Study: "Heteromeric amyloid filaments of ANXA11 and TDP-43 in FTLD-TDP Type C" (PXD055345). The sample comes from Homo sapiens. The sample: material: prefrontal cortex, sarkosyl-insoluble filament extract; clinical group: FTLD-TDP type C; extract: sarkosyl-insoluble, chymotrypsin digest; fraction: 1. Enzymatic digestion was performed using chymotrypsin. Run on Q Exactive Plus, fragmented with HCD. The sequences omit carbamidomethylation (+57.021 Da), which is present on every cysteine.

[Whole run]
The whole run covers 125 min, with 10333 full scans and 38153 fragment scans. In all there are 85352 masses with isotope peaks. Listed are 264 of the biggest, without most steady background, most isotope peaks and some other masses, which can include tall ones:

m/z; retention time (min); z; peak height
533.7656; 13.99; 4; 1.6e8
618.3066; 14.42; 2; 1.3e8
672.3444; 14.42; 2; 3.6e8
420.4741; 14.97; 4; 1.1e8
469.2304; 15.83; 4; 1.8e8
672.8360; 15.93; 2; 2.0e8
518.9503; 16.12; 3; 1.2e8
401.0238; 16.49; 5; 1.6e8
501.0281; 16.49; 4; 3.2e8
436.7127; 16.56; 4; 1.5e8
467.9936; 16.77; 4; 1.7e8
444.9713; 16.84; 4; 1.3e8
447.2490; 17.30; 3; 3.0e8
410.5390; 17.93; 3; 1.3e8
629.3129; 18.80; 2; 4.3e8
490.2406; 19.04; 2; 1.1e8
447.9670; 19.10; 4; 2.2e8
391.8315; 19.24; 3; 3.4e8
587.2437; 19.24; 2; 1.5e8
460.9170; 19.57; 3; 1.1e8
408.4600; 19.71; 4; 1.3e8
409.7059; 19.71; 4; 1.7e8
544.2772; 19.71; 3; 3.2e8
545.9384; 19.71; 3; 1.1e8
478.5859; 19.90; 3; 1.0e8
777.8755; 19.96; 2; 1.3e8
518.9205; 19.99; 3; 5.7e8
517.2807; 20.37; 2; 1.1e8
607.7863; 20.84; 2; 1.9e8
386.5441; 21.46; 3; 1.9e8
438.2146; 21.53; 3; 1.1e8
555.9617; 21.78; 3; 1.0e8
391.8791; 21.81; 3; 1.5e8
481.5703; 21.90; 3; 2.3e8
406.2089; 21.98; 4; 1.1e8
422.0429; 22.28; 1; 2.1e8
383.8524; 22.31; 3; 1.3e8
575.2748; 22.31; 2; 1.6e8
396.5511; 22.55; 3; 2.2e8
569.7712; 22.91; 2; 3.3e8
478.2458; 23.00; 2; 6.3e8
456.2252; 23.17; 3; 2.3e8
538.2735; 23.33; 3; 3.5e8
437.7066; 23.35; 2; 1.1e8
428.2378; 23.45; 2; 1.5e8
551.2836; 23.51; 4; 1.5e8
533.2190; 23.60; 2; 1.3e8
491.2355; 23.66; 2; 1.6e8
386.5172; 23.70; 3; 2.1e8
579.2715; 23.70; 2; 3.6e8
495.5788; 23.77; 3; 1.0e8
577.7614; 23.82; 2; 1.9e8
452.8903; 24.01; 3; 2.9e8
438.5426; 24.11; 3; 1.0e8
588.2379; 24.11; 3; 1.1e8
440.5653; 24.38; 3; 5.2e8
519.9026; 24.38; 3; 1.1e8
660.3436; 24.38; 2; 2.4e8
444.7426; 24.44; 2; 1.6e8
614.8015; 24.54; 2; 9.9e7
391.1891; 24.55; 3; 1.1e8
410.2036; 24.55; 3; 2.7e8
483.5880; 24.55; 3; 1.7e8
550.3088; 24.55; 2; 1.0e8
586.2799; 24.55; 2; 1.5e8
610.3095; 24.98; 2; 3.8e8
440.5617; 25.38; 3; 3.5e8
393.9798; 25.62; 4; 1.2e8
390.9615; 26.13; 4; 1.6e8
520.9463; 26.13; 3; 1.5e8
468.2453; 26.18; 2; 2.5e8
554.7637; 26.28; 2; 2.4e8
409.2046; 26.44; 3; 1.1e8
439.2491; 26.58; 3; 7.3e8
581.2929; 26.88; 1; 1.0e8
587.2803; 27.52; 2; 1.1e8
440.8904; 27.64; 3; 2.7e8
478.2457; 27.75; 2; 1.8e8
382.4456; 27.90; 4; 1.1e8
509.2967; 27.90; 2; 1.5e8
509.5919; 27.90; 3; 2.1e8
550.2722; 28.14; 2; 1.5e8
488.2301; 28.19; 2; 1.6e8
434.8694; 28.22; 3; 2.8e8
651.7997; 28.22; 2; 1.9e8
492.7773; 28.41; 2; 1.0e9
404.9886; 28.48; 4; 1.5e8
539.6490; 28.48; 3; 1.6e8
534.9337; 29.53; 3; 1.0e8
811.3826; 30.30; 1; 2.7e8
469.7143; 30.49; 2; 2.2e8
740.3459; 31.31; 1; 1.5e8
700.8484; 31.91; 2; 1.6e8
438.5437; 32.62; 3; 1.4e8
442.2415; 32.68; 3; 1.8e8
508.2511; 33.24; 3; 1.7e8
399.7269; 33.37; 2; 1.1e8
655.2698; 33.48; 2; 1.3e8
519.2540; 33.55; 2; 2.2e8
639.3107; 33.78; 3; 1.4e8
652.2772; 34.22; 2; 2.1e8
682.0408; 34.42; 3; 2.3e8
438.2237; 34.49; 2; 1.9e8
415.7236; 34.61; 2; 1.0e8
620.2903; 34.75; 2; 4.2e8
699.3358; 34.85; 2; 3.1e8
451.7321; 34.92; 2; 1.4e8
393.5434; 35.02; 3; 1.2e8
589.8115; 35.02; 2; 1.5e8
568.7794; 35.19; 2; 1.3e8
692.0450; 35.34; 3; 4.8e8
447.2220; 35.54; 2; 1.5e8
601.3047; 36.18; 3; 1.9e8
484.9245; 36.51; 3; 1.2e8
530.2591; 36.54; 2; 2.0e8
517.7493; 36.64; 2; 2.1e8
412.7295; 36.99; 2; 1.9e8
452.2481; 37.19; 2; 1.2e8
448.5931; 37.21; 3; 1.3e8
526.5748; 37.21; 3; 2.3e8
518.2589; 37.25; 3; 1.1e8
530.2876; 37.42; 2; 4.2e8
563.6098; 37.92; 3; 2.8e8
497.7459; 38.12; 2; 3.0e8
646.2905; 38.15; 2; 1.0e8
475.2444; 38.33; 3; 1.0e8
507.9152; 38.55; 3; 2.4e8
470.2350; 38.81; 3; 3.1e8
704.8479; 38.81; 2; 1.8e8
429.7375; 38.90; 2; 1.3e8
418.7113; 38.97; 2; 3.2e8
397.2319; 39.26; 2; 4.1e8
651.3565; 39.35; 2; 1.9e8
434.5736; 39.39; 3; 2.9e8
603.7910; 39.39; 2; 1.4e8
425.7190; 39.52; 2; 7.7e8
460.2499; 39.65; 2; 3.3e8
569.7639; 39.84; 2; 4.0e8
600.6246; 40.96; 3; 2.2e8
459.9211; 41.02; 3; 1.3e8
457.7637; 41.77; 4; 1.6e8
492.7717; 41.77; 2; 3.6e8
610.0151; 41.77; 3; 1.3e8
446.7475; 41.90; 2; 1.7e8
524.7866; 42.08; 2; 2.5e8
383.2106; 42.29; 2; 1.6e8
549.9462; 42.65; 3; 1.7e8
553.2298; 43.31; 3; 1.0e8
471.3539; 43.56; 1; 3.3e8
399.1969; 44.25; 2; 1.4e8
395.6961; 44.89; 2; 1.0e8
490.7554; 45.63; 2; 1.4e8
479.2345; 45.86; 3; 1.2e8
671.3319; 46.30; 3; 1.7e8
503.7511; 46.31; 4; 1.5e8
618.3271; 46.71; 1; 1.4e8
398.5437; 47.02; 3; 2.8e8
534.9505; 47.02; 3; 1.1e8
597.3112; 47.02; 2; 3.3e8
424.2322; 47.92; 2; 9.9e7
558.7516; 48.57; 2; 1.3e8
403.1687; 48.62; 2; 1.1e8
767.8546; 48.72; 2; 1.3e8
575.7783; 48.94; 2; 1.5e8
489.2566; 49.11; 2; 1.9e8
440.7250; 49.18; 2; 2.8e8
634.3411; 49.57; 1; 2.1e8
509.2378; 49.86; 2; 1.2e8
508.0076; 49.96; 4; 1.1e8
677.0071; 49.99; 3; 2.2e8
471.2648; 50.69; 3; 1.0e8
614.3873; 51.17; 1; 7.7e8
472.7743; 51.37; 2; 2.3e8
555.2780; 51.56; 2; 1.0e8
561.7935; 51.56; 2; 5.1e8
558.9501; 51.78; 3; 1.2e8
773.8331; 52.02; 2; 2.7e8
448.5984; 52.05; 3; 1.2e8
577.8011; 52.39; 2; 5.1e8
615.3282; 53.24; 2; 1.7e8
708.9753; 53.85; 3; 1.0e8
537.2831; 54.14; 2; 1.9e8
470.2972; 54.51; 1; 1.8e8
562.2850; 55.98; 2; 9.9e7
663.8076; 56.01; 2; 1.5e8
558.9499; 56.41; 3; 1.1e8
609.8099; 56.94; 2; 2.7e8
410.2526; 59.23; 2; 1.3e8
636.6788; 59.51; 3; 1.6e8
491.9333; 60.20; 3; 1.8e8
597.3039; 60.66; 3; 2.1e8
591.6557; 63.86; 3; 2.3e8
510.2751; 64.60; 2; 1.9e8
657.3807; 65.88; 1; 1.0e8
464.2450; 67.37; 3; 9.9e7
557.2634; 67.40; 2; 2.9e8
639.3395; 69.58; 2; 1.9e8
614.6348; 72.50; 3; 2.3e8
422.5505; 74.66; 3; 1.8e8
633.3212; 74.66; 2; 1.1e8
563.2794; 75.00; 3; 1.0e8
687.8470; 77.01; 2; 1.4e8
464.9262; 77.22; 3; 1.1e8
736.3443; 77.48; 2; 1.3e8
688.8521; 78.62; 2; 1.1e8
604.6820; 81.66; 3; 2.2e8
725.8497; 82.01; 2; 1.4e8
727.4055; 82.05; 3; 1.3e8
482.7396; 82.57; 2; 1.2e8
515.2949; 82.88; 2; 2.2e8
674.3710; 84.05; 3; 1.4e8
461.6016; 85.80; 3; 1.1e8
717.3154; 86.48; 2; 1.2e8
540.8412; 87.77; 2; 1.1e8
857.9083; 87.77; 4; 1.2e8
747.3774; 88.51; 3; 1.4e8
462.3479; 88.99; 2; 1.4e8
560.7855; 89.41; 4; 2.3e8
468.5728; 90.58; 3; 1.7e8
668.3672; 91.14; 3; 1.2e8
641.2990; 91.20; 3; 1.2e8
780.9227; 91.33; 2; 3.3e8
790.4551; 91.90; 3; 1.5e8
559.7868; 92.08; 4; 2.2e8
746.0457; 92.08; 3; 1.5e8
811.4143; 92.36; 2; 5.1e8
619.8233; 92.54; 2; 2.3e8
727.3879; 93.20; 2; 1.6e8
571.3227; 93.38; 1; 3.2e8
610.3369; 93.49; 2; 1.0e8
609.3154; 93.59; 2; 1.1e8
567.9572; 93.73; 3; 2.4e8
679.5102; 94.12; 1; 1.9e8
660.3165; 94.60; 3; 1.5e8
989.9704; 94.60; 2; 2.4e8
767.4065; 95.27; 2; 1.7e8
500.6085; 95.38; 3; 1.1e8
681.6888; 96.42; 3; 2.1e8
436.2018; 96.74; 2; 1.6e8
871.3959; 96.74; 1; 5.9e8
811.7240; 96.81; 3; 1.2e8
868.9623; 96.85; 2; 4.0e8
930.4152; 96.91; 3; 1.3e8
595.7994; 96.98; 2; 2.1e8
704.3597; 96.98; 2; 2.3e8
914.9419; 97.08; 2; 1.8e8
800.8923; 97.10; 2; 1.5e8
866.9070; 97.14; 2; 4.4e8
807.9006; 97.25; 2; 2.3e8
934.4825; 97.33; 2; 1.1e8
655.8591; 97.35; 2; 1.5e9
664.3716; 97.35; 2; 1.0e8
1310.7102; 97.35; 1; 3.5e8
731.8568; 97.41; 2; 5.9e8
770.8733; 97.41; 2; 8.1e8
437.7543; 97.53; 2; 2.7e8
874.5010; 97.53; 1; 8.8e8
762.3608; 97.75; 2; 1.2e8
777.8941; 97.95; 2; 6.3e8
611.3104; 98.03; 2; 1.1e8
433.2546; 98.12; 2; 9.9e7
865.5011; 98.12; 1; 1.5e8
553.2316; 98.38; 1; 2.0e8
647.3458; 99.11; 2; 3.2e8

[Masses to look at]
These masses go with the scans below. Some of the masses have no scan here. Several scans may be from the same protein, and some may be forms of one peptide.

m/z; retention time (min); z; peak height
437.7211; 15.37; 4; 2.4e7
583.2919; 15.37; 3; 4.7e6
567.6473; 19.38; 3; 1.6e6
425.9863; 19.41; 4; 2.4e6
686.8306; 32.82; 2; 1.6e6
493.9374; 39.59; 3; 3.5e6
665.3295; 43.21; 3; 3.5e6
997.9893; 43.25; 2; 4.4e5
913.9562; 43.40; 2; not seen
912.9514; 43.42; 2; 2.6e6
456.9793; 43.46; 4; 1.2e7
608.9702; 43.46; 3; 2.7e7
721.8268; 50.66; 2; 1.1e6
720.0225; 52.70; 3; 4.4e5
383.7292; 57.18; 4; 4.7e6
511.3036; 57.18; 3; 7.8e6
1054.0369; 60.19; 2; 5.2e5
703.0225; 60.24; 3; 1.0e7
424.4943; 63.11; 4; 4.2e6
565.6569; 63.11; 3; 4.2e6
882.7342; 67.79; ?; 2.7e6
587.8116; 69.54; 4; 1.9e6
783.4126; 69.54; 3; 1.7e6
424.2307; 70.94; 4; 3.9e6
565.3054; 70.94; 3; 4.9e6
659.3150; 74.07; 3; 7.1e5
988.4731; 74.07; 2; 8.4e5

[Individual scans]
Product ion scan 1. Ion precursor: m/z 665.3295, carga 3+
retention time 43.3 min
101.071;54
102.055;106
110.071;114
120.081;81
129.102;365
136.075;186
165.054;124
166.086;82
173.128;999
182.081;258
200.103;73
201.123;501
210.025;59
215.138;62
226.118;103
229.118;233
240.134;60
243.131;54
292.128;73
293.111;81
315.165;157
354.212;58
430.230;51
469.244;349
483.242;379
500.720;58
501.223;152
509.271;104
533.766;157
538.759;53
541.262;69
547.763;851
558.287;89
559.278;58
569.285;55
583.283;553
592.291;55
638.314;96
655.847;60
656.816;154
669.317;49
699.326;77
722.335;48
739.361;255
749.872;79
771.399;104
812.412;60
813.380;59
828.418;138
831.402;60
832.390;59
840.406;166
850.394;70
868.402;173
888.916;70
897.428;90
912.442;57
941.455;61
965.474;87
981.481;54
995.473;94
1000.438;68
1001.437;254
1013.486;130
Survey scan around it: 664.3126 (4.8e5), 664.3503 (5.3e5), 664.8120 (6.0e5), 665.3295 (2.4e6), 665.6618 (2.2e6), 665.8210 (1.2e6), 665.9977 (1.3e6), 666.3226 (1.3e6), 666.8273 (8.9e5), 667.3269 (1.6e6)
Fragment assignments:
y_1: 182.081
y_4: 509.271
y_5: 638.314
y_6: 739.361
y_7: 868.402
y_8: 981.481
y_14 2+: 840.406
y_15 2+: 897.428
b_2: 201.123
b_3: 315.165
b_8: 912.442
b_9: 1013.486
y_2-H2O: 292.128
y_2-NH3: 293.111
y_6-NH3: 722.335
y_7-H2O: 850.394
y_14-H2O 2+: 831.402
y_15-NH3 2+: 888.916
b_9-H2O: 995.473
a_2: 173.128
internal PQK: 354.212
internal TEKA: 430.230
internal PQKDET: 699.326
Imm-Q: 101.071
Imm-E: 102.055
Imm-Y: 136.075
Sequence: SINPQKDETLETEKAQY
Match confidence: 0.99
Close rivals: none close
Protein: Alpha-centractin (ACTR1A, P61163)

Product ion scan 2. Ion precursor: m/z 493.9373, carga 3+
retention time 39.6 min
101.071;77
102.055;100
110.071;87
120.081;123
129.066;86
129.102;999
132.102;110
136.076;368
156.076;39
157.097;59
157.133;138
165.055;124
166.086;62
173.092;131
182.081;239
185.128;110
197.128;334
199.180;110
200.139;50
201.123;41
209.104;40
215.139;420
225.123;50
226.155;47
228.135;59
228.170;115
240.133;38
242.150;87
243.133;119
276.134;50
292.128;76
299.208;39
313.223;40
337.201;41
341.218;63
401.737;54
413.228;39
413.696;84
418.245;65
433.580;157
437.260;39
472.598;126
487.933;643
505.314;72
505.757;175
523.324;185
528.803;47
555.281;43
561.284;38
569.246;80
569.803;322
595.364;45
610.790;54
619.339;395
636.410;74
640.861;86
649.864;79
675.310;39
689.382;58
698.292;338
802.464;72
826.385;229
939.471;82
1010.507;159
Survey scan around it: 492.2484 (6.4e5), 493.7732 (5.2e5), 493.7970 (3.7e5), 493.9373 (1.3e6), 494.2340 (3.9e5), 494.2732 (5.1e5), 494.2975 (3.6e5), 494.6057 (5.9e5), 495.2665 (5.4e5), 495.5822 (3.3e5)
Fragment assignments:
y_1: 182.081
y_4: 569.246
y_5: 698.292
y_6: 826.385
y_6 2+: 413.696
y_7: 939.471
y_8: 1010.507
y_8 2+: 505.757
y_9 2+: 569.803
y_10 2+: 619.339
y_10 3+: 413.228
b_2: 243.133
b_11 2+: 649.864
b_2-H2O: 225.123
b_5-H2O: 523.324
b_6-H2O: 636.410
b_11-H2O 2+: 640.861
a_1: 102.055
a_2: 215.139
precursor-H2O 3+: 487.933
internal AI-CO: 157.133
internal AI: 185.128
internal KA: 200.139
internal VK: 228.170
internal VKA: 299.208
internal KAI: 313.223
Imm-Y: 136.076
Sequence: EIVKAIKERACY
Match confidence: 0.99
Close rivals: none close
Protein: Alpha-centractin (ACTR1A, P61163)

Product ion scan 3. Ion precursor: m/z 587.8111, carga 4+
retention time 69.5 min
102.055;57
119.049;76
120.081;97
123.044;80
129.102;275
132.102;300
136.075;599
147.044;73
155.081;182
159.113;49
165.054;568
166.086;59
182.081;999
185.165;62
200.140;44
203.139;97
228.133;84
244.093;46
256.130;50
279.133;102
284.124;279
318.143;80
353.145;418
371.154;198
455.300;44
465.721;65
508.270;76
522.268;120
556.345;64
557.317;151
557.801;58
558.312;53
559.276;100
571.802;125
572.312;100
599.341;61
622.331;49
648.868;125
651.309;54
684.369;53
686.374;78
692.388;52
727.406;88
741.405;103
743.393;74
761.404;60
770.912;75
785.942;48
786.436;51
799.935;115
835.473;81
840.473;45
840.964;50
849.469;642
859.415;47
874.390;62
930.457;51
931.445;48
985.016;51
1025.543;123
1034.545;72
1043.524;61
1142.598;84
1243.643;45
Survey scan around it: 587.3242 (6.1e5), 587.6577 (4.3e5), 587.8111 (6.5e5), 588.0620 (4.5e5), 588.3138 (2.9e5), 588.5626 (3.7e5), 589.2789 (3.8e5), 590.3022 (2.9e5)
Fragment assignments:
y_1: 182.081
b_7: 859.415
b_8 2+: 465.721
b_9: 1043.524
b_9 2+: 522.268
b_10: 1142.598
b_10 2+: 571.802
b_11: 1243.643
b_11 2+: 622.331
b_12 2+: 686.374
b_13 2+: 743.393
b_14 2+: 799.935
b_15 2+: 849.469
b_19 2+: 1034.545
b_15-H2O 2+: 840.473
b_15-NH3 2+: 840.964
b_19-H2O 2+: 1025.543
internal PG: 155.081
internal NL-CO: 200.140
internal NL: 228.133
internal PGE: 284.124
internal PGES: 371.154
internal KNLV: 455.300
Imm-E: 102.055
Imm-Y: 136.075
Sequence: ICRGKEDALVTKNLVPGESVY
Match confidence: 0.99
Close rivals: none close
Protein: rRNA 2'-O-methyltransferase fibrillarin (FBL, P22087)

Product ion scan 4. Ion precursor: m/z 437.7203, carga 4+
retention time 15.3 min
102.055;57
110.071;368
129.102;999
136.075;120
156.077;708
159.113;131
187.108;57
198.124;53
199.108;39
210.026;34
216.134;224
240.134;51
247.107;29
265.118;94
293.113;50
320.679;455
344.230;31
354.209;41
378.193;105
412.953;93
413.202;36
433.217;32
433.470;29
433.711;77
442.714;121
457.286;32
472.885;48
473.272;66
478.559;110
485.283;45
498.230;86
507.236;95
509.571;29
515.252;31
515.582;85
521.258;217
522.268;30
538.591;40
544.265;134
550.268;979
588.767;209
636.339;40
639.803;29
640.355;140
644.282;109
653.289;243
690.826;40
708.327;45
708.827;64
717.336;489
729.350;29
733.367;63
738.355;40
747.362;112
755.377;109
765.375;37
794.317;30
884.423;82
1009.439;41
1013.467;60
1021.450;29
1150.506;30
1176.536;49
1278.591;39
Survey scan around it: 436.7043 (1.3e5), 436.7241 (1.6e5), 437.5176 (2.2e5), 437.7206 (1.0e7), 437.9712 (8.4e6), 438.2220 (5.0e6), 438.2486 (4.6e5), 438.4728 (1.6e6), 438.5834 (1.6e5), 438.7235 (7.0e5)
Fragment assignments:
y_1: 156.077
y_6: 640.355
y_6 2+: 320.679
y_7: 755.377
y_7 2+: 378.193
y_8: 884.423
y_8 2+: 442.714
y_9: 1013.467
y_9 2+: 507.236
y_10: 1176.536
y_10 2+: 588.767
y_11 2+: 653.289
y_12 2+: 717.336
y_12 3+: 478.559
y_13 3+: 521.258
y_14 3+: 550.268
y_14 4+: 412.953
b_2: 187.108
y_7-NH3: 738.355
y_8-H2O 2+: 433.711
y_9-H2O 2+: 498.230
y_11-H2O 2+: 644.282
y_12-H2O 2+: 708.327
y_12-NH3 2+: 708.827
a_2: 159.113
precursor-H2O 4+: 433.217
internal SK-H2O: 198.124
internal SK: 216.134
internal EY-CO: 265.118
internal EY: 293.113
internal SKK: 344.230
internal SKKE: 473.272
Imm-E: 102.055
Imm-H: 110.071
Imm-Y: 136.075
y_14 4+ isotope: 413.202
precursor-H2O 4+ isotope: 433.470
Sequence: VSKKEYEEDGSRAIH
Match confidence: 0.75
Close rivals: VSKKEYEEDGARSIH, probability 0.15

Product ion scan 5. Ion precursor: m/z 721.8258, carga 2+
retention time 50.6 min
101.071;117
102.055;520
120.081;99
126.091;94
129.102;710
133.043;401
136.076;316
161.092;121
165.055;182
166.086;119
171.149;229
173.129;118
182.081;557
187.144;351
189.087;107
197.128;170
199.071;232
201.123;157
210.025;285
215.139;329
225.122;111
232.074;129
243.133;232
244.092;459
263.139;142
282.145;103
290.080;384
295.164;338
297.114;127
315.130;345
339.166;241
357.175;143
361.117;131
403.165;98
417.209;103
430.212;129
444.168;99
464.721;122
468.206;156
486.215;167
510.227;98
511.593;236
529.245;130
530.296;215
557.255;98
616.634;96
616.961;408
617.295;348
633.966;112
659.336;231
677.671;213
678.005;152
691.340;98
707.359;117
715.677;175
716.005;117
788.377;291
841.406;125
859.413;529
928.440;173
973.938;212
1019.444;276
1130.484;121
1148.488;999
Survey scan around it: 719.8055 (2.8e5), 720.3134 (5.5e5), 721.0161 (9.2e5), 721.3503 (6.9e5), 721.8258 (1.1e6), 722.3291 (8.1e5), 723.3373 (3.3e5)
Fragment assignments:
y_1: 182.081
y_2: 295.164
b_5: 417.209
b_6: 530.296
b_7: 659.336
b_8: 788.377
b_9: 859.413
b_9 2+: 430.212
b_10: 1019.444
b_10 2+: 510.227
b_11: 1148.488
b_9-H2O: 841.406
b_11-H2O: 1130.484
internal EAC: 361.117
internal CEI: 403.165
Imm-E: 102.055
Imm-C(cam): 133.043
Imm-Y: 136.076
Sequence: GGSSKIEEACEIY
Match confidence: 0.99
Close rivals: none close
Protein: Alpha-soluble NSF attachment protein (NAPA, P54920)

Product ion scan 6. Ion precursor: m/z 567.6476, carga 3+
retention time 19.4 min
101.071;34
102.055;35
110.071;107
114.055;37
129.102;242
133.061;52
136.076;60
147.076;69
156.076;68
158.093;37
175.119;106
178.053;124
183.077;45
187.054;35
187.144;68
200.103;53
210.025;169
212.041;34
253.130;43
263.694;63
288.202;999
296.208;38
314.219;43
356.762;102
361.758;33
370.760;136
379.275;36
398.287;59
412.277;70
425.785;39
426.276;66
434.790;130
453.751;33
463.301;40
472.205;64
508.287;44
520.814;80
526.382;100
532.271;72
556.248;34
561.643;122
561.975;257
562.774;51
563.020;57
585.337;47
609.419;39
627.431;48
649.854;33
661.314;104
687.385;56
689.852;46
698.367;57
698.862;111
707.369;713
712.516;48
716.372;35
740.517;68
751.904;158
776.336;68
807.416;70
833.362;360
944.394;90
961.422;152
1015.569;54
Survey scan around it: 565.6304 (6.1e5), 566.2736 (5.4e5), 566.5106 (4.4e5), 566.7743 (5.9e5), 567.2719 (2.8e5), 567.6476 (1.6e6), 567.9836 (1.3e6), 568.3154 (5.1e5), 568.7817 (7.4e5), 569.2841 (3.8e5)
Fragment assignments:
y_1: 175.119
y_2: 288.202
y_4: 532.271
y_5: 661.314
y_6: 776.336
y_7: 833.362
y_8: 961.422
y_12 2+: 716.372
b_3: 398.287
b_4: 526.382
b_4 2+: 263.694
b_5: 627.431
b_5 2+: 314.219
b_6: 740.517
b_6 2+: 370.760
b_7 2+: 434.790
b_8 2+: 463.301
b_9 2+: 520.814
b_10 2+: 585.337
b_11 2+: 649.854
b_12 2+: 707.369
y_1-NH3: 158.093
y_8-NH3: 944.394
y_8-H2O 2+: 472.205
b_5-H2O: 609.419
b_6-H2O 2+: 361.758
b_7-H2O 2+: 425.785
b_7-NH3 2+: 426.276
b_12-H2O 2+: 698.367
b_12-NH3 2+: 698.862
a_6: 712.516
precursor-H2O 3+: 561.643
precursor-NH3 3+: 561.975
Imm-Q: 101.071
Imm-E: 102.055
Sequence: RIKKTIQGDEEDLR
Match confidence: 0.99
Close rivals: none close
Protein: Alpha-soluble NSF attachment protein (NAPA, P54920)

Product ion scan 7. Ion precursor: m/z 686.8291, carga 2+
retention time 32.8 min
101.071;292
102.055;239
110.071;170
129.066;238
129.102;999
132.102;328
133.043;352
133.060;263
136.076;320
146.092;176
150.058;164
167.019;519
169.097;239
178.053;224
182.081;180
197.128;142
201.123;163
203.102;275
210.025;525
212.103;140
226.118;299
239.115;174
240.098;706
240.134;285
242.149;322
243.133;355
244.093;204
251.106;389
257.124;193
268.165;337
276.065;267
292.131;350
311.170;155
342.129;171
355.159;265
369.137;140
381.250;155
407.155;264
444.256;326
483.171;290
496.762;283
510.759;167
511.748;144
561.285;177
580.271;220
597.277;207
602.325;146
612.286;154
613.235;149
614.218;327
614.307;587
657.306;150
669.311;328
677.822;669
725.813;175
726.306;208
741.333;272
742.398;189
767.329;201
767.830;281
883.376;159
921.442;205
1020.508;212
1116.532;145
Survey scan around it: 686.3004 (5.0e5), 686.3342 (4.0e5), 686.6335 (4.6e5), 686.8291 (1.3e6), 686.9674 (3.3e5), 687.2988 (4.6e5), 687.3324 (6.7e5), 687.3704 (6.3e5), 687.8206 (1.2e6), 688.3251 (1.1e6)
Fragment assignments:
y_1: 132.102
y_5: 614.307
y_6: 742.398
y_9: 1116.532
b_2: 257.124
y_2-H2O: 242.149
y_2-NH3: 243.133
b_2-H2O: 239.115
b_2-NH3: 240.098
b_3-NH3: 369.137
b_5-H2O: 613.235
b_5-NH3: 614.218
b_6-H2O: 741.333
a_1: 101.071
precursor-H2O 2+: 677.822
internal PQE: 355.159
Imm-E: 102.055
Sequence: QQENMKPQEQL
Match confidence: 0.90
Close rivals: none close
Protein: rRNA 2'-O-methyltransferase fibrillarin (FBL, P22087)

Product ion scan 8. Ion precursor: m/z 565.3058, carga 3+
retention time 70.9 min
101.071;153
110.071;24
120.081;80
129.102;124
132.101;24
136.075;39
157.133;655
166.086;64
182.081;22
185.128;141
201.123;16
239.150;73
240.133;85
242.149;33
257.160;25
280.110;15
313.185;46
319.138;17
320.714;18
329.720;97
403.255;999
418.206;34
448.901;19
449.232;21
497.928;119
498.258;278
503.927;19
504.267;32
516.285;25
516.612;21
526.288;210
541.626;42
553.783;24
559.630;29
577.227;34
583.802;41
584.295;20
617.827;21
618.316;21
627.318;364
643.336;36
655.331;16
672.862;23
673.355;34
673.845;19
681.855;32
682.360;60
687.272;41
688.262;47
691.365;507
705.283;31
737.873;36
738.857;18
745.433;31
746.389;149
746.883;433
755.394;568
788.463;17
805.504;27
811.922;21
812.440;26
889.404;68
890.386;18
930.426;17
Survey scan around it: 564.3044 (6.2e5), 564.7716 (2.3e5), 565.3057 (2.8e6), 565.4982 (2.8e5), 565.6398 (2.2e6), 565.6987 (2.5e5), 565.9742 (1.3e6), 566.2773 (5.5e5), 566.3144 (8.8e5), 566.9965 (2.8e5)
Fragment assignments:
y_1: 166.086
y_6: 805.504
y_6 2+: 403.255
y_8 2+: 526.288
y_9 2+: 583.802
y_10 2+: 627.318
y_11 2+: 691.365
y_12 2+: 755.394
y_13 3+: 541.626
b_2: 185.128
b_3: 313.185
b_6: 643.336
b_8: 889.404
y_10-H2O 2+: 618.316
y_11-H2O 2+: 682.360
y_12-H2O 2+: 746.389
y_12-NH3 2+: 746.883
a_2: 157.133
precursor-NH3 3+: 559.630
internal IQ: 242.149
internal QK: 257.160
Imm-Q: 101.071
Imm-F: 120.081
Sequence: AIQKSDMDLRRTLF
Match confidence: 0.99
Close rivals: none close
Protein: Alpha-centractin (ACTR1A, P61163)

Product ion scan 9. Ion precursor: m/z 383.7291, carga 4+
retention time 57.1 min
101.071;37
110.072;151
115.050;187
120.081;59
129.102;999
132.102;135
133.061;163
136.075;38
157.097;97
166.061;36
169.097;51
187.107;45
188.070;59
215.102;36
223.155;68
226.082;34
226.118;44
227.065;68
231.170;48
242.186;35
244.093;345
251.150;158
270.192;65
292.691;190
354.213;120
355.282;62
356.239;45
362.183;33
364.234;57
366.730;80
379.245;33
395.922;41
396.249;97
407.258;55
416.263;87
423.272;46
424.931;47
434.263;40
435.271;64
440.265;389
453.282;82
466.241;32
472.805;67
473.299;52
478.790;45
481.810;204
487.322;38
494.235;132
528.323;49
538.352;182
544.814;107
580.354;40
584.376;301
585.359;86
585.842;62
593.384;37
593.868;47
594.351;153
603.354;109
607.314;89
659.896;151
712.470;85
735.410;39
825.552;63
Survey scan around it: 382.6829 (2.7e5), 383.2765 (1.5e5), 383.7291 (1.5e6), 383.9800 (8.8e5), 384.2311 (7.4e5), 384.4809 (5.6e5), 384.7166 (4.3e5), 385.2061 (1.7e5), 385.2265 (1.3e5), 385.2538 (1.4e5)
Fragment assignments:
y_1: 132.102
y_2: 231.170
y_5: 487.322
y_6: 584.376
y_6 2+: 292.691
y_7: 712.470
y_8: 825.552
y_9 2+: 481.810
y_10 2+: 538.352
y_12 2+: 659.896
y_12 3+: 440.265
b_2: 115.050
y_9-NH3 2+: 473.299
y_11-NH3 2+: 593.868
internal PGA: 226.118
internal KPGA: 354.213
internal IHI: 364.234
internal HIK: 379.245
internal PGAKV: 453.282
internal DQIH: 494.235
Imm-Q: 101.071
Imm-H: 110.072
Sequence: GGVDQIHIKPGAKVL
Match confidence: 0.99
Close rivals: none close
Protein: rRNA 2'-O-methyltransferase fibrillarin (FBL, P22087)

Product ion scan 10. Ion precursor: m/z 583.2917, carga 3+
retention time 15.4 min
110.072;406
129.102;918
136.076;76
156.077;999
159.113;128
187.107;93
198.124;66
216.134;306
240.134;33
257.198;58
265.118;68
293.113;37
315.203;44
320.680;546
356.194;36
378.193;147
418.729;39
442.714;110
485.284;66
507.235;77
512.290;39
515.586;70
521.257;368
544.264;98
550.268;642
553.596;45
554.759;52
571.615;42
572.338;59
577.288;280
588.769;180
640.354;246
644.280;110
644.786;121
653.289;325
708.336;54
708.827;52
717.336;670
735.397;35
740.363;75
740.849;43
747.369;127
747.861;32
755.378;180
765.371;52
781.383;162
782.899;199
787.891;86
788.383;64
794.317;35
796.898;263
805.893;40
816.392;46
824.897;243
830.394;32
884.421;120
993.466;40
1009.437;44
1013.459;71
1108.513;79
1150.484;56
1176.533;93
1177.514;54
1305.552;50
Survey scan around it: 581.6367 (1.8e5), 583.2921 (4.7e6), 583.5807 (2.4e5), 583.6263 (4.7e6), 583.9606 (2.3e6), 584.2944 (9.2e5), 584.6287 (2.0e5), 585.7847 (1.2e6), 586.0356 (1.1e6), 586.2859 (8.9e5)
Fragment assignments:
y_1: 156.077
y_3: 356.194
y_4: 512.290
y_6: 640.354
y_6 2+: 320.680
y_7: 755.378
y_7 2+: 378.193
y_8: 884.421
y_8 2+: 442.714
y_9: 1013.459
y_9 2+: 507.235
y_10: 1176.533
y_10 2+: 588.769
y_11 2+: 653.289
y_12 2+: 717.336
y_13 2+: 781.383
y_13 3+: 521.257
y_14 2+: 824.897
y_14 3+: 550.268
b_2: 187.107
b_3: 315.203
b_5: 572.338
b_6: 735.397
b_9: 1108.513
b_9 2+: 554.759
b_13 2+: 740.363
b_14 2+: 796.898
y_11-H2O 2+: 644.280
y_12-H2O 2+: 708.336
y_12-NH3 2+: 708.827
y_14-NH3 2+: 816.392
b_14-H2O 2+: 787.891
b_14-NH3 2+: 788.383
a_2: 159.113
precursor-H2O 3+: 577.288
internal SK-H2O: 198.124
internal SK: 216.134
internal KK: 257.198
internal EY-CO: 265.118
internal EY: 293.113
Imm-H: 110.072
Imm-Y: 136.076
y_11-H2O 2+ isotope: 644.786
Sequence: VSKKEYEEDGARSIH
Match confidence: 0.75
Close rivals: VSKKEYEEDGSRAIH, probability 0.25
Protein: Alpha-centractin (ACTR1A, P61163), if the peptide is right

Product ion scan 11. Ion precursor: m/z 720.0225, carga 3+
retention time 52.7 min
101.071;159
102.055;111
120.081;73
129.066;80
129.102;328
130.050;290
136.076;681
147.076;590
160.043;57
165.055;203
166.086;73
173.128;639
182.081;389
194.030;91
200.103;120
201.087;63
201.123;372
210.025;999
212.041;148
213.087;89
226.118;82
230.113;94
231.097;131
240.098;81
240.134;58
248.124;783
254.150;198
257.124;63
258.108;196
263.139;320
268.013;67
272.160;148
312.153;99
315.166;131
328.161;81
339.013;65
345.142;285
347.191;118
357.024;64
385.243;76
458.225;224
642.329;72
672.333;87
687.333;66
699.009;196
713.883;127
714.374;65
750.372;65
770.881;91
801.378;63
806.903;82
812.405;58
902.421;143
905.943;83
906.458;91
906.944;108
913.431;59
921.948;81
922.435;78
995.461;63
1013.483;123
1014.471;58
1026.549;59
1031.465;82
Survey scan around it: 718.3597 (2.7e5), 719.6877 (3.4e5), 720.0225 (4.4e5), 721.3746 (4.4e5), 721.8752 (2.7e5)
Fragment assignments:
y_1: 182.081
y_2: 345.142
y_5: 672.333
y_6: 801.378
y_7: 902.421
y_8: 1031.465
y_15 2+: 921.948
b_2: 201.123
b_3: 315.166
b_9: 1013.483
b_16 2+: 906.944
y_5-NH3 2+: 328.161
y_15-NH3 2+: 913.431
b_9-H2O: 995.461
a_2: 173.128
Imm-Q: 101.071
Imm-E: 102.055
Imm-Y: 136.076
Sequence: SINPQKDETLETEKAQYY selected as M+1
Match confidence: 0.90
Close rivals: none close
Protein: Alpha-centractin (ACTR1A, P61163)

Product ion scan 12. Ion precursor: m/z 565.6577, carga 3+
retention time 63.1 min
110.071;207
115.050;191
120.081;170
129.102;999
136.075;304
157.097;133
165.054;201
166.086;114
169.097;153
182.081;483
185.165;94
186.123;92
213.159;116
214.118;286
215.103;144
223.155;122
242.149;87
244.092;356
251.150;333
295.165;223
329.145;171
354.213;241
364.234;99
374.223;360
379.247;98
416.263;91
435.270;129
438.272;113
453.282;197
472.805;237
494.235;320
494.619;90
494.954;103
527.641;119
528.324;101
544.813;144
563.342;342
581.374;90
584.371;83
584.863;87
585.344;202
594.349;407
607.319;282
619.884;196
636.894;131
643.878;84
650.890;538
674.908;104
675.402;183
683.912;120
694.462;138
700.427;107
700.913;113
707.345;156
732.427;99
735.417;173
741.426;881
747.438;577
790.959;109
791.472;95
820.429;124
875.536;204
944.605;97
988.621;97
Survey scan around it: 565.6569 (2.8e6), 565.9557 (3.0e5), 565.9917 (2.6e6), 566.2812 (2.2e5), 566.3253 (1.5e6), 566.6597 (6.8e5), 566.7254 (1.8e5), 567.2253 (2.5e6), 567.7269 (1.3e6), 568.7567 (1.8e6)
Relative to scan 9, the neutral mass is about 163.06 Da heavier. The peaks in common include that scan's b_2. Moved by the same mass, divided by the ion's charge: that scan's y_1 to 295.165 (y_2 here), y_6 to 747.438 (y_7 here), y_6 2+ to 374.223 (y_7 2+ here), y_7 to 875.536 (y_8 here), y_8 to 988.621 (y_9 here).
Fragment assignments:
y_1: 182.081
y_2: 295.165
y_7: 747.438
y_7 2+: 374.223
y_8: 875.536
y_8 2+: 438.272
y_9: 988.621
y_10 2+: 563.342
y_11 2+: 619.884
y_12 2+: 683.912
y_13 2+: 741.426
y_13 3+: 494.619
y_14 2+: 790.959
y_14 3+: 527.641
b_2: 115.050
b_3: 214.118
b_4: 329.145
b_7: 707.345
b_8: 820.429
y_12-NH3 2+: 675.402
y_13-H2O 2+: 732.427
a_3: 186.123
internal GV-CO: 129.102
internal GV: 157.097
internal VL-CO: 185.165
internal VL: 213.159
internal VD: 215.103
internal IH-CO: 223.155
internal QI: 242.149
internal DQ: 244.092
internal IH: 251.150
internal KPGA: 354.213
internal IHI: 364.234
internal HIK: 379.247
internal PGAKV: 453.282
internal DQIH: 494.235
Imm-H: 110.071
Imm-Y: 136.075
y_13 3+ isotope: 494.954
Sequence: GGVDQIHIKPGAKVLY
Match confidence: 0.99
Close rivals: none close
Protein: rRNA 2'-O-methyltransferase fibrillarin (FBL, P22087)

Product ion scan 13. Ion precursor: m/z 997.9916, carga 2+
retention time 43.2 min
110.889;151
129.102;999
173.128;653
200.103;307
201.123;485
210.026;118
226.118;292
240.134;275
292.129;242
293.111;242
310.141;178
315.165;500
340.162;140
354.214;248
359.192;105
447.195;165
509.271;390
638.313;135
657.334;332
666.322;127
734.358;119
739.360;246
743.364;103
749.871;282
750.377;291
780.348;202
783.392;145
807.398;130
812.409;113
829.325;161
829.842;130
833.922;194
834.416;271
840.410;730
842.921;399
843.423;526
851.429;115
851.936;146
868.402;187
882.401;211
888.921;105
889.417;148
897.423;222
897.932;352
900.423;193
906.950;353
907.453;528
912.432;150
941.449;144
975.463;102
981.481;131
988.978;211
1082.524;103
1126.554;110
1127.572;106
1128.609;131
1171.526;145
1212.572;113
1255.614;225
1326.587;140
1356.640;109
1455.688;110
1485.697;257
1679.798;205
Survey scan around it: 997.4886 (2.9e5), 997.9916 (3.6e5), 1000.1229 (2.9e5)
Fragment assignments:
y_2: 310.141
y_4: 509.271
y_5: 638.313
y_6: 739.360
y_7: 868.402
y_8: 981.481
y_9: 1082.524
y_11: 1326.587
y_14: 1679.798
y_14 2+: 840.410
y_15 2+: 897.423
b_2: 201.123
b_3: 315.165
b_7: 783.392
b_8: 912.432
b_10: 1126.554
b_11: 1255.614
b_12: 1356.640
b_13: 1485.697
b_13 2+: 743.364
b_14 2+: 807.398
b_15 2+: 842.921
b_16 2+: 906.950
y_2-H2O: 292.129
y_2-NH3: 293.111
y_15-NH3 2+: 888.921
b_13-H2O 2+: 734.358
b_15-H2O 2+: 833.922
b_15-NH3 2+: 834.416
b_16-H2O 2+: 897.932
a_2: 173.128
precursor-NH3 2+: 988.978
internal AQ: 200.103
internal PQ: 226.118
internal NPQ: 340.162
internal PQK: 354.214
internal TEK: 359.192
b_15 2+ isotope: 843.423
y_15-NH3 2+ isotope: 889.417
b_16 2+ isotope: 907.453
Sequence: SINPQKDETLETEKAQY selected as M+1
Match confidence: 0.99
Close rivals: none close
Protein: Alpha-centractin (ACTR1A, P61163)

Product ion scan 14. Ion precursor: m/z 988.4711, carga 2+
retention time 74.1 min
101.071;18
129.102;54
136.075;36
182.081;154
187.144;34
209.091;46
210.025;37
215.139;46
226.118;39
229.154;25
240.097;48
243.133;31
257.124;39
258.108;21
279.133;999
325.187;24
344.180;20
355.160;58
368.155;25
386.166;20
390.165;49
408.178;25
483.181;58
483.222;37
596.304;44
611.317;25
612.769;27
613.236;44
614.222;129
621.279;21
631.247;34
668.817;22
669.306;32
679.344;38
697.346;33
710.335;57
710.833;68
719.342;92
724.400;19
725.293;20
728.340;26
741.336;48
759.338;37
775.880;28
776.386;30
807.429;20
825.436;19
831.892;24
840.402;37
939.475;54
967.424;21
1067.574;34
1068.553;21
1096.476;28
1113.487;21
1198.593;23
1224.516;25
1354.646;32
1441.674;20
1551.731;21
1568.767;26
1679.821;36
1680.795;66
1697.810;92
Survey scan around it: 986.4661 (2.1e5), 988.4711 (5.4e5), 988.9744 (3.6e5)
Fragment assignments:
y_1: 182.081
y_2: 279.133
y_3: 408.178
b_2: 257.124
b_3: 386.166
b_5: 631.247
b_6: 759.338
b_9: 1113.487
b_10 2+: 621.279
b_11: 1354.646
b_12 2+: 728.340
b_13: 1568.767
b_14: 1697.810
y_3-H2O: 390.165
b_2-NH3: 240.097
b_3-H2O: 368.155
b_4-NH3: 483.181
b_5-H2O: 613.236
b_5-NH3: 614.222
b_6-H2O: 741.336
b_8-NH3: 967.424
b_9-NH3: 1096.476
b_10-NH3: 1224.516
b_10-NH3 2+: 612.769
b_11-H2O 2+: 668.817
b_11-NH3 2+: 669.306
b_12-H2O 2+: 719.342
b_13-NH3: 1551.731
b_13-H2O 2+: 775.880
b_14-NH3: 1680.795
b_14-H2O 2+: 840.402
a_1: 101.071
internal LT-CO: 187.144
internal LT: 215.139
internal PQ: 226.118
internal LE: 243.133
internal QE: 258.108
internal TLE: 344.180
internal PQE: 355.160
internal PQEQL: 596.304
internal PQEQLT: 697.346
Imm-Y: 136.075
b_13-H2O 2+ isotope: 776.386
Sequence: QQENMKPQEQLTLEPY
Match confidence: 0.99
Close rivals: none close
Protein: rRNA 2'-O-methyltransferase fibrillarin (FBL, P22087)

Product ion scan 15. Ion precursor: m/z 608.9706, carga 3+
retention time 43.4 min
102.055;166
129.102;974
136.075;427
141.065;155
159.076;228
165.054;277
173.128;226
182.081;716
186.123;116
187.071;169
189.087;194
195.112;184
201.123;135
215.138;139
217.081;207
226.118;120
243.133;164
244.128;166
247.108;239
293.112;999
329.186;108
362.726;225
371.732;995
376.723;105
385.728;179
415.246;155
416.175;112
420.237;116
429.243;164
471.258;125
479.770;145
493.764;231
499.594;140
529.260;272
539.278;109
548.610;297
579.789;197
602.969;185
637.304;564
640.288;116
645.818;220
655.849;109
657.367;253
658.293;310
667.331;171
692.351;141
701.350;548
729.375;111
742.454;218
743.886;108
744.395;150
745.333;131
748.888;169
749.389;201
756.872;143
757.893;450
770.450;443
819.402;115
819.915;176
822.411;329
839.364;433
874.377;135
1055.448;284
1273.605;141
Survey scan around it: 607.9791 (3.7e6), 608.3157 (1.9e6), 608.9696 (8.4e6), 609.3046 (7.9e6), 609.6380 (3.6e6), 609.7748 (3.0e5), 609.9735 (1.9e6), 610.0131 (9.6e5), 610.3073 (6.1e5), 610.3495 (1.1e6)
Fragment assignments:
y_1: 182.081
y_5: 667.331
y_9: 1055.448
y_14 2+: 819.915
b_2: 187.071
b_6: 657.367
b_6 2+: 329.186
b_7: 770.450
b_7 2+: 385.728
b_8 2+: 429.243
b_9 2+: 493.764
b_11 2+: 579.789
b_12: 1273.605
b_12 2+: 637.304
b_13 2+: 701.350
b_14 2+: 757.893
b_15 2+: 822.411
y_2-H2O: 293.112
b_7-H2O 2+: 376.723
b_8-H2O 2+: 420.237
b_13-H2O 2+: 692.351
b_14-H2O 2+: 748.888
a_2: 159.076
a_7: 742.454
precursor-H2O 3+: 602.969
internal SI-CO: 173.128
internal SE-CO: 189.087
internal SI: 201.123
internal IE-CO: 215.138
internal SE: 217.081
internal IE: 243.133
internal DK: 244.128
internal GDDK: 416.175
Imm-E: 102.055
Imm-Y: 136.075
b_14-H2O 2+ isotope: 749.389
Sequence: GEKRVSISEGDDKIEY
Match confidence: 0.99
Close rivals: none close
Protein: rRNA 2'-O-methyltransferase fibrillarin (FBL, P22087)

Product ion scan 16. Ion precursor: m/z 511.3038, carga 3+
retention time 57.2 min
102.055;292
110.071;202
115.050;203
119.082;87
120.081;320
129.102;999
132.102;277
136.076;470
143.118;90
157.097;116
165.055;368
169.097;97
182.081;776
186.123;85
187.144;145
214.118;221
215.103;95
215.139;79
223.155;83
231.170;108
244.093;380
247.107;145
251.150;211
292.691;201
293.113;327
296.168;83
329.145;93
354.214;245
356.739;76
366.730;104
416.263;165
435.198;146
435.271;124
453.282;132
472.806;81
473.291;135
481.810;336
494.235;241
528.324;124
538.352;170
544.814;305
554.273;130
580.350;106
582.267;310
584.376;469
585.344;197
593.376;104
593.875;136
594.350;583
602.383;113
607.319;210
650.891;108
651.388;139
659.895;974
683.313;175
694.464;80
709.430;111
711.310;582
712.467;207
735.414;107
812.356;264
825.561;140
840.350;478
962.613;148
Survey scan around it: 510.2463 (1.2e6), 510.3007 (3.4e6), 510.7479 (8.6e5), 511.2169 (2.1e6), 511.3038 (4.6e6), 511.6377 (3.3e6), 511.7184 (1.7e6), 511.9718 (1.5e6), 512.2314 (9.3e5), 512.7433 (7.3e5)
The same neutral mass as scan 9, in a different charge state and at about the same time. Recurring here: that scan's y_2, y_6, y_6 2+, y_7, y_8, y_9 2+, y_10 2+ and y_12 2+.
Fragment assignments:
y_1: 132.102
y_2: 231.170
y_6: 584.376
y_6 2+: 292.691
y_7: 712.467
y_7 2+: 356.739
y_8: 825.561
y_9: 962.613
y_9 2+: 481.810
y_10 2+: 538.352
y_11 2+: 602.383
y_12 2+: 659.895
y_13 2+: 709.430
y_13 3+: 473.291
b_2: 115.050
b_3: 214.118
b_4: 329.145
y_12-H2O 2+: 650.891
y_12-NH3 2+: 651.388
a_3: 186.123
internal KPGA: 354.214
internal PGAKV: 453.282
internal DQIH: 494.235
Imm-H: 110.071
Sequence: GGVDQIHIKPGAKVL
Match confidence: 0.99
Close rivals: none close
Protein: rRNA 2'-O-methyltransferase fibrillarin (FBL, P22087)

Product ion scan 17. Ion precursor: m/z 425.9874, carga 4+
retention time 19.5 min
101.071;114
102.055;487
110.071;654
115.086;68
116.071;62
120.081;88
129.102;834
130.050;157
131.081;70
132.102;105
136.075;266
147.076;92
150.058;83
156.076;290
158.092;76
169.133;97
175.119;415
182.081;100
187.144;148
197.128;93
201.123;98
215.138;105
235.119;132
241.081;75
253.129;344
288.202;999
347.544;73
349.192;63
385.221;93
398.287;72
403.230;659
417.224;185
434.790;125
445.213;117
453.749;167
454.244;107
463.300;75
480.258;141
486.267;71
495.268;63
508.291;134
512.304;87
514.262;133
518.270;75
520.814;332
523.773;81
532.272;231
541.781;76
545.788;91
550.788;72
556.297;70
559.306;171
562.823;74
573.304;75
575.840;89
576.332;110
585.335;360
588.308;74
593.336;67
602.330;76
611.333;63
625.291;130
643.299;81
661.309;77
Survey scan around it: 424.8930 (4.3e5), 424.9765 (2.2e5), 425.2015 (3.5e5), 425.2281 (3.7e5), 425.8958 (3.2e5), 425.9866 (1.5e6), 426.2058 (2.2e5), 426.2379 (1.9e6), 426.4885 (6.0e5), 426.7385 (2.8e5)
Same neutral mass as scan 6, at another charge and at about the same time. Shared peaks include that scan's b_7 2+, b_8 2+, b_9 2+, b_10 2+, y_1, y_2, y_4 and y_5.
Fragment assignments:
y_1: 175.119
y_2: 288.202
y_3: 403.230
y_4: 532.272
y_5: 661.309
b_3: 398.287
b_7 2+: 434.790
b_8 2+: 463.300
b_9 2+: 520.814
b_9 3+: 347.544
b_10 2+: 585.335
y_1-NH3: 158.092
y_3-H2O: 385.221
y_4-H2O: 514.262
y_5-H2O: 643.299
b_9-NH3 2+: 512.304
b_10-H2O 2+: 576.332
Imm-Q: 101.071
Imm-E: 102.055
Sequence: RIKKTIQGDEEDLR
Match confidence: 0.99
Close rivals: none close
Protein: Alpha-soluble NSF attachment protein (NAPA, P54920)

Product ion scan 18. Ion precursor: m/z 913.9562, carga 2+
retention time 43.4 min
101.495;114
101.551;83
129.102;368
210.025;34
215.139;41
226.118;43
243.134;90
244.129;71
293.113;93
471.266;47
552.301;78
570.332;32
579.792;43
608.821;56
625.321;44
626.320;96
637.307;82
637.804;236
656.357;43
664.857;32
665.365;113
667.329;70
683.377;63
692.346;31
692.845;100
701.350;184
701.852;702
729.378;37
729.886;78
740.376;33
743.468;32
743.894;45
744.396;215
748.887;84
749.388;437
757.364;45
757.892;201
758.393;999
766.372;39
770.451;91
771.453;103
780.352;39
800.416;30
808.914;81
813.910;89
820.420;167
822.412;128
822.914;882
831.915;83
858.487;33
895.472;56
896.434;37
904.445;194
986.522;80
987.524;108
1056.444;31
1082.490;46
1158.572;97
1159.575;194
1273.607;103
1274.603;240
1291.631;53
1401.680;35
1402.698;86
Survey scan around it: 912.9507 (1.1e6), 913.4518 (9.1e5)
Fragment assignments:
y_4: 552.301
y_5: 667.329
b_4: 471.266
b_5: 570.332
b_7: 770.451
b_9: 986.522
b_11: 1158.572
b_11 2+: 579.792
b_12: 1273.607
b_12 2+: 637.307
b_13: 1401.680
b_13 2+: 701.350
b_14 2+: 757.892
b_15 2+: 822.412
y_2-H2O: 293.113
b_13-H2O 2+: 692.346
b_14-H2O 2+: 748.887
precursor-NH3 2+: 904.445
b_12 2+ isotope: 637.804
b_13-H2O 2+ isotope: 692.845
b_13 2+ isotope: 701.852
b_14-H2O 2+ isotope: 749.388
b_14 2+ isotope: 758.393
b_7 isotope: 771.453
b_15 2+ isotope: 822.914
b_9 isotope: 987.524
b_11 isotope: 1159.575
b_12 isotope: 1274.603
Sequence: GEKRVSISEGDDKIEY selected as M+2
Match confidence: 0.99
Close rivals: none close
Protein: rRNA 2'-O-methyltransferase fibrillarin (FBL, P22087)

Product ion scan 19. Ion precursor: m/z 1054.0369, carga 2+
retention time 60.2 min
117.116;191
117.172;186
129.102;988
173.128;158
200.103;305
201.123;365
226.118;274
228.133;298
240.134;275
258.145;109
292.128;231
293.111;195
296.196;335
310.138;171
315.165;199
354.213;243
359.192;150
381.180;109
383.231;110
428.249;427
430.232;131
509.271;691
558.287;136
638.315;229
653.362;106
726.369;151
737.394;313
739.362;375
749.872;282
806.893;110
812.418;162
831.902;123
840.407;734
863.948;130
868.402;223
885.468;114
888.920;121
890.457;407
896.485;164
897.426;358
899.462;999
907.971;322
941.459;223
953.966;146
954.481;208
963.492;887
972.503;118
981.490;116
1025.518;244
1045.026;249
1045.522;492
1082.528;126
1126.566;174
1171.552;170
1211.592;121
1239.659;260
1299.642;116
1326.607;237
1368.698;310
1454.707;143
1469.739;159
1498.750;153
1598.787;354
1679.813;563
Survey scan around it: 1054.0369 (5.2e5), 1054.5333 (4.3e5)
Compared with scan 1, the neutral mass is about 113.09 Da heavier. Recurring here: that scan's y_4, y_5, y_6, y_7, y_8, y_14 2+ and y_15 2+. Moved by the same mass: that scan's b_3 to 428.249 (b_4 here), b_8 to 1025.518 (b_9 here), b_9 to 1126.566 (b_10 here).
Fragment assignments:
y_2: 310.138
y_3: 381.180
y_4: 509.271
y_5: 638.315
y_6: 739.362
y_7: 868.402
y_8: 981.490
y_9: 1082.528
y_10: 1211.592
y_11: 1326.607
y_12: 1454.707
y_14: 1679.813
y_14 2+: 840.407
y_15 2+: 897.426
y_16 2+: 953.966
b_2: 201.123
b_4: 428.249
b_6: 653.362
b_8: 896.485
b_9: 1025.518
b_10: 1126.566
b_11: 1239.659
b_12: 1368.698
b_13: 1469.739
b_14: 1598.787
b_15 2+: 863.948
b_16 2+: 899.462
b_17 2+: 963.492
y_2-H2O: 292.128
y_2-NH3: 293.111
y_14-NH3 2+: 831.902
y_15-NH3 2+: 888.920
b_3-H2O: 296.196
b_13-H2O 2+: 726.369
b_16-H2O 2+: 890.457
b_17-H2O 2+: 954.481
a_2: 173.128
precursor-H2O 2+: 1045.026
precursor-NH3 2+: 1045.522
internal AQ: 200.103
internal PQ: 226.118
internal IN: 228.133
internal EK-H2O: 240.134
internal EK: 258.145
internal SIN: 315.165
internal PQK: 354.213
internal TEK: 359.192
internal TEKA: 430.232
Sequence: LSINPQKDETLETEKAQY
Match confidence: 0.90
Close rivals: none close
Protein: Alpha-centractin (ACTR1A, P61163)

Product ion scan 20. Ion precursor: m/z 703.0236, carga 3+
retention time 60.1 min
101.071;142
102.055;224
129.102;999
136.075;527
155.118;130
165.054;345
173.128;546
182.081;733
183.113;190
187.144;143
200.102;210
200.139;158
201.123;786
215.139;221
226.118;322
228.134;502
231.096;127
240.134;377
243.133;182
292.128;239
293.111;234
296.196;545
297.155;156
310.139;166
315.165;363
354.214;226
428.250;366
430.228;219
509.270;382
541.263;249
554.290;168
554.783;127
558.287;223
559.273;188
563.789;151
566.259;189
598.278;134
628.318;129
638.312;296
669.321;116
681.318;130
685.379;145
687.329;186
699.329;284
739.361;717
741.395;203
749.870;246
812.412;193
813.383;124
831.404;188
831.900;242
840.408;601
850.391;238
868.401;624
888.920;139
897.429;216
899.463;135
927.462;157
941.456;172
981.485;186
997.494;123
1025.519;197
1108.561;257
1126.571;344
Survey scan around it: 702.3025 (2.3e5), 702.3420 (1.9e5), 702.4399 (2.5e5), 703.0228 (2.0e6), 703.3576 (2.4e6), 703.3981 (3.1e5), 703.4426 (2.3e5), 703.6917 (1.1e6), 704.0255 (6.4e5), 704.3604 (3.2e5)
The same neutral mass as scan 19, at another charge and at about the same time. Shared peaks include that scan's y_2, y_4, y_5, y_6, y_7, y_8, y_14 2+ and y_15 2+.
Fragment assignments:
y_1: 182.081
y_2: 310.139
y_4: 509.270
y_5: 638.312
y_6: 739.361
y_7: 868.401
y_8: 981.485
y_14 2+: 840.408
y_15 2+: 897.429
y_17 2+: 997.494
b_2: 201.123
b_4: 428.250
b_9: 1025.519
b_10: 1126.571
b_10 2+: 563.789
b_16 2+: 899.463
y_2-H2O: 292.128
y_2-NH3: 293.111
y_7-H2O: 850.391
y_14-H2O 2+: 831.404
y_14-NH3 2+: 831.900
y_15-NH3 2+: 888.920
b_2-H2O: 183.113
b_3-H2O: 296.196
b_10-H2O: 1108.561
b_10-H2O 2+: 554.783
a_2: 173.128
internal TL-CO: 187.144
internal AQ: 200.102
internal KA: 200.139
internal TL: 215.139
internal PQ: 226.118
internal IN: 228.134
internal ET: 231.096
internal LE: 243.133
internal SIN-H2O: 297.155
internal SIN: 315.165
internal PQK: 354.214
internal TEKA: 430.228
internal PQKDE: 598.278
internal PQKDET: 699.329
Imm-Q: 101.071
Imm-E: 102.055
Imm-Y: 136.075
Sequence: LSINPQKDETLETEKAQY
Match confidence: 0.99
Close rivals: none close
Protein: Alpha-centractin (ACTR1A, P61163)

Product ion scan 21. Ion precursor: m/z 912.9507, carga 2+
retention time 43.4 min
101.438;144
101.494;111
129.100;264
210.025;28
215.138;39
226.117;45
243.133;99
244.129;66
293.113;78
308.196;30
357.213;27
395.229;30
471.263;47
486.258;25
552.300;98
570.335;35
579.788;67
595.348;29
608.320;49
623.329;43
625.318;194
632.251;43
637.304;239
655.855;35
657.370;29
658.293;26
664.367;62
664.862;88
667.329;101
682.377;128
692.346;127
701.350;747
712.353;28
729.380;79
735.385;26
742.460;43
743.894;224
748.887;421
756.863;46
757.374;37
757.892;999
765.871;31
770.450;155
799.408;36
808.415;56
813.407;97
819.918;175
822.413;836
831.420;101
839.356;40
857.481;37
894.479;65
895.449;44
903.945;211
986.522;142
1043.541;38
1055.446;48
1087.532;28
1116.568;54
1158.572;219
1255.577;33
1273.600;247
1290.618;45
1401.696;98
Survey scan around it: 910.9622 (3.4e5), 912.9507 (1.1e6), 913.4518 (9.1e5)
Same neutral mass as scan 15, in a different charge state and at about the same time. Shared peaks include scan 15's b_12, b_12 2+, b_13 2+, b_14 2+, b_15 2+, y_5, y_9 and y_14 2+.
Fragment assignments:
y_4: 552.300
y_5: 667.329
y_9: 1055.446
y_11: 1255.577
y_14 2+: 819.918
b_4: 471.263
b_5: 570.335
b_6: 657.370
b_7: 770.450
b_8: 857.481
b_9: 986.522
b_10: 1043.541
b_11: 1158.572
b_11 2+: 579.788
b_12: 1273.600
b_12 2+: 637.304
b_13: 1401.696
b_13 2+: 701.350
b_14 2+: 757.892
b_15 2+: 822.413
y_2-H2O: 293.113
b_13-H2O 2+: 692.346
b_14-H2O 2+: 748.887
b_15-H2O 2+: 813.407
a_7: 742.460
precursor-H2O 2+: 903.945
internal IE-CO: 215.138
internal IE: 243.133
internal DK: 244.129
internal DKI: 357.213
internal DKIE: 486.258
Sequence: GEKRVSISEGDDKIEY
Match confidence: 0.99
Close rivals: none close
Protein: rRNA 2'-O-methyltransferase fibrillarin (FBL, P22087)

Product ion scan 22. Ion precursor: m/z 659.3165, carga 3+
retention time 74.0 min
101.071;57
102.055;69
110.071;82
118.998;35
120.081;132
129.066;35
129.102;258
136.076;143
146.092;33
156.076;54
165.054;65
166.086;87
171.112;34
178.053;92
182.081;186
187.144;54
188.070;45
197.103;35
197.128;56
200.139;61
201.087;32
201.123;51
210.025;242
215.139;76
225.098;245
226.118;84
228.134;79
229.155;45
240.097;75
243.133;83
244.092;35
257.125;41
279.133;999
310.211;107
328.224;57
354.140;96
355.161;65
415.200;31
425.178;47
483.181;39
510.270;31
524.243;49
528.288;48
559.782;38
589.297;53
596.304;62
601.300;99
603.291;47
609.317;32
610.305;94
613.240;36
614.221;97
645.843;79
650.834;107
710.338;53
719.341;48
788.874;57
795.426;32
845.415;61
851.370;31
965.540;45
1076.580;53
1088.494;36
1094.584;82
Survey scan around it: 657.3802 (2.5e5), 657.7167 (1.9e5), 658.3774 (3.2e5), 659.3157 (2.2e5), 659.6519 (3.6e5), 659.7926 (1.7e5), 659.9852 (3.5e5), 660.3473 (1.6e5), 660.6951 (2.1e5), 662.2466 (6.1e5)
Same neutral mass as scan 14, at another charge and at about the same time. The peaks in common include scan 14's b_2, y_1 and y_2.
Fragment assignments:
y_1: 182.081
y_2: 279.133
b_2: 257.125
b_2-NH3: 240.097
b_4-NH3: 483.181
b_5-H2O: 613.240
b_5-NH3: 614.221
b_12-H2O 2+: 719.341
a_1: 101.071
internal LTL-H2O: 310.211
internal LTL: 328.224
internal PQE: 355.161
internal PQEQL: 596.304
Imm-E: 102.055
Imm-Y: 136.076
Sequence: QQENMKPQEQLTLEPY
Match confidence: 0.60
Close rivals: none of these, probability 0.40
Protein: rRNA 2'-O-methyltransferase fibrillarin (FBL, P22087), if the peptide is right

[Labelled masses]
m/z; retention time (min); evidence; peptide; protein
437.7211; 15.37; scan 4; VSKKEYEEDGSRAIH (uncertain); -
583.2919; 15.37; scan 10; VSKKEYEEDGARSIH (uncertain); ACTR1A, if the peptide is right
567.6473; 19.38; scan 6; RIKKTIQGDEEDLR; NAPA
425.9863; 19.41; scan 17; RIKKTIQGDEEDLR; NAPA
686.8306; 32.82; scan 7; QQENMKPQEQL; FBL
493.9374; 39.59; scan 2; EIVKAIKERACY; ACTR1A
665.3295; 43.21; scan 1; SINPQKDETLETEKAQY; ACTR1A
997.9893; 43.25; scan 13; SINPQKDETLETEKAQY selected as M+1; ACTR1A
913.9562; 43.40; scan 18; GEKRVSISEGDDKIEY selected as M+2; FBL
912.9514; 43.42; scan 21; GEKRVSISEGDDKIEY; FBL
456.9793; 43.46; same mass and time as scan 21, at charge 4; GEKRVSISEGDDKIEY; FBL
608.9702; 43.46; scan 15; GEKRVSISEGDDKIEY; FBL
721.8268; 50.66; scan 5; GGSSKIEEACEIY; NAPA
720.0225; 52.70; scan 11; SINPQKDETLETEKAQYY selected as M+1; ACTR1A
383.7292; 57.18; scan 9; GGVDQIHIKPGAKVL; FBL
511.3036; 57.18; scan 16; GGVDQIHIKPGAKVL; FBL
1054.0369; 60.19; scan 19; LSINPQKDETLETEKAQY; ACTR1A
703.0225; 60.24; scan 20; LSINPQKDETLETEKAQY; ACTR1A
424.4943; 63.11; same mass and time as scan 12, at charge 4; GGVDQIHIKPGAKVLY; FBL
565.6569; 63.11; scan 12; GGVDQIHIKPGAKVLY; FBL
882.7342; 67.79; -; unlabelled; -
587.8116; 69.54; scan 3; ICRGKEDALVTKNLVPGESVY; FBL
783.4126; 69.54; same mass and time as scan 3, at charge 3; ICRGKEDALVTKNLVPGESVY; FBL
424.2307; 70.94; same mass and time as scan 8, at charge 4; AIQKSDMDLRRTLF; ACTR1A
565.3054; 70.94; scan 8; AIQKSDMDLRRTLF; ACTR1A
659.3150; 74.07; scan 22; QQENMKPQEQLTLEPY (uncertain); FBL, if the peptide is right
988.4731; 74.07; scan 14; QQENMKPQEQLTLEPY; FBL

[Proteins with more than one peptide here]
- Scans 1, 2, 8, 11, 13, 19 and 20: 5 peptides of Alpha-centractin (ACTR1A, P61163). These scans cover residues 212-242 and 282-295 of its 376 residues. Scan 10 may belong here too.
- Scans 3, 7, 9, 12, 14, 15, 16, 18 and 21: 6 peptides of rRNA 2'-O-methyltransferase fibrillarin (FBL, P22087). These scans cover residues 98-134, 150-165 and 287-302 of its 321 residues. Scan 22 may belong here too.
- Scans 5, 6 and 17: 2 peptides of Alpha-soluble NSF attachment protein (NAPA, P54920). These scans cover residues 33-45 and 282-295 of its 295 residues.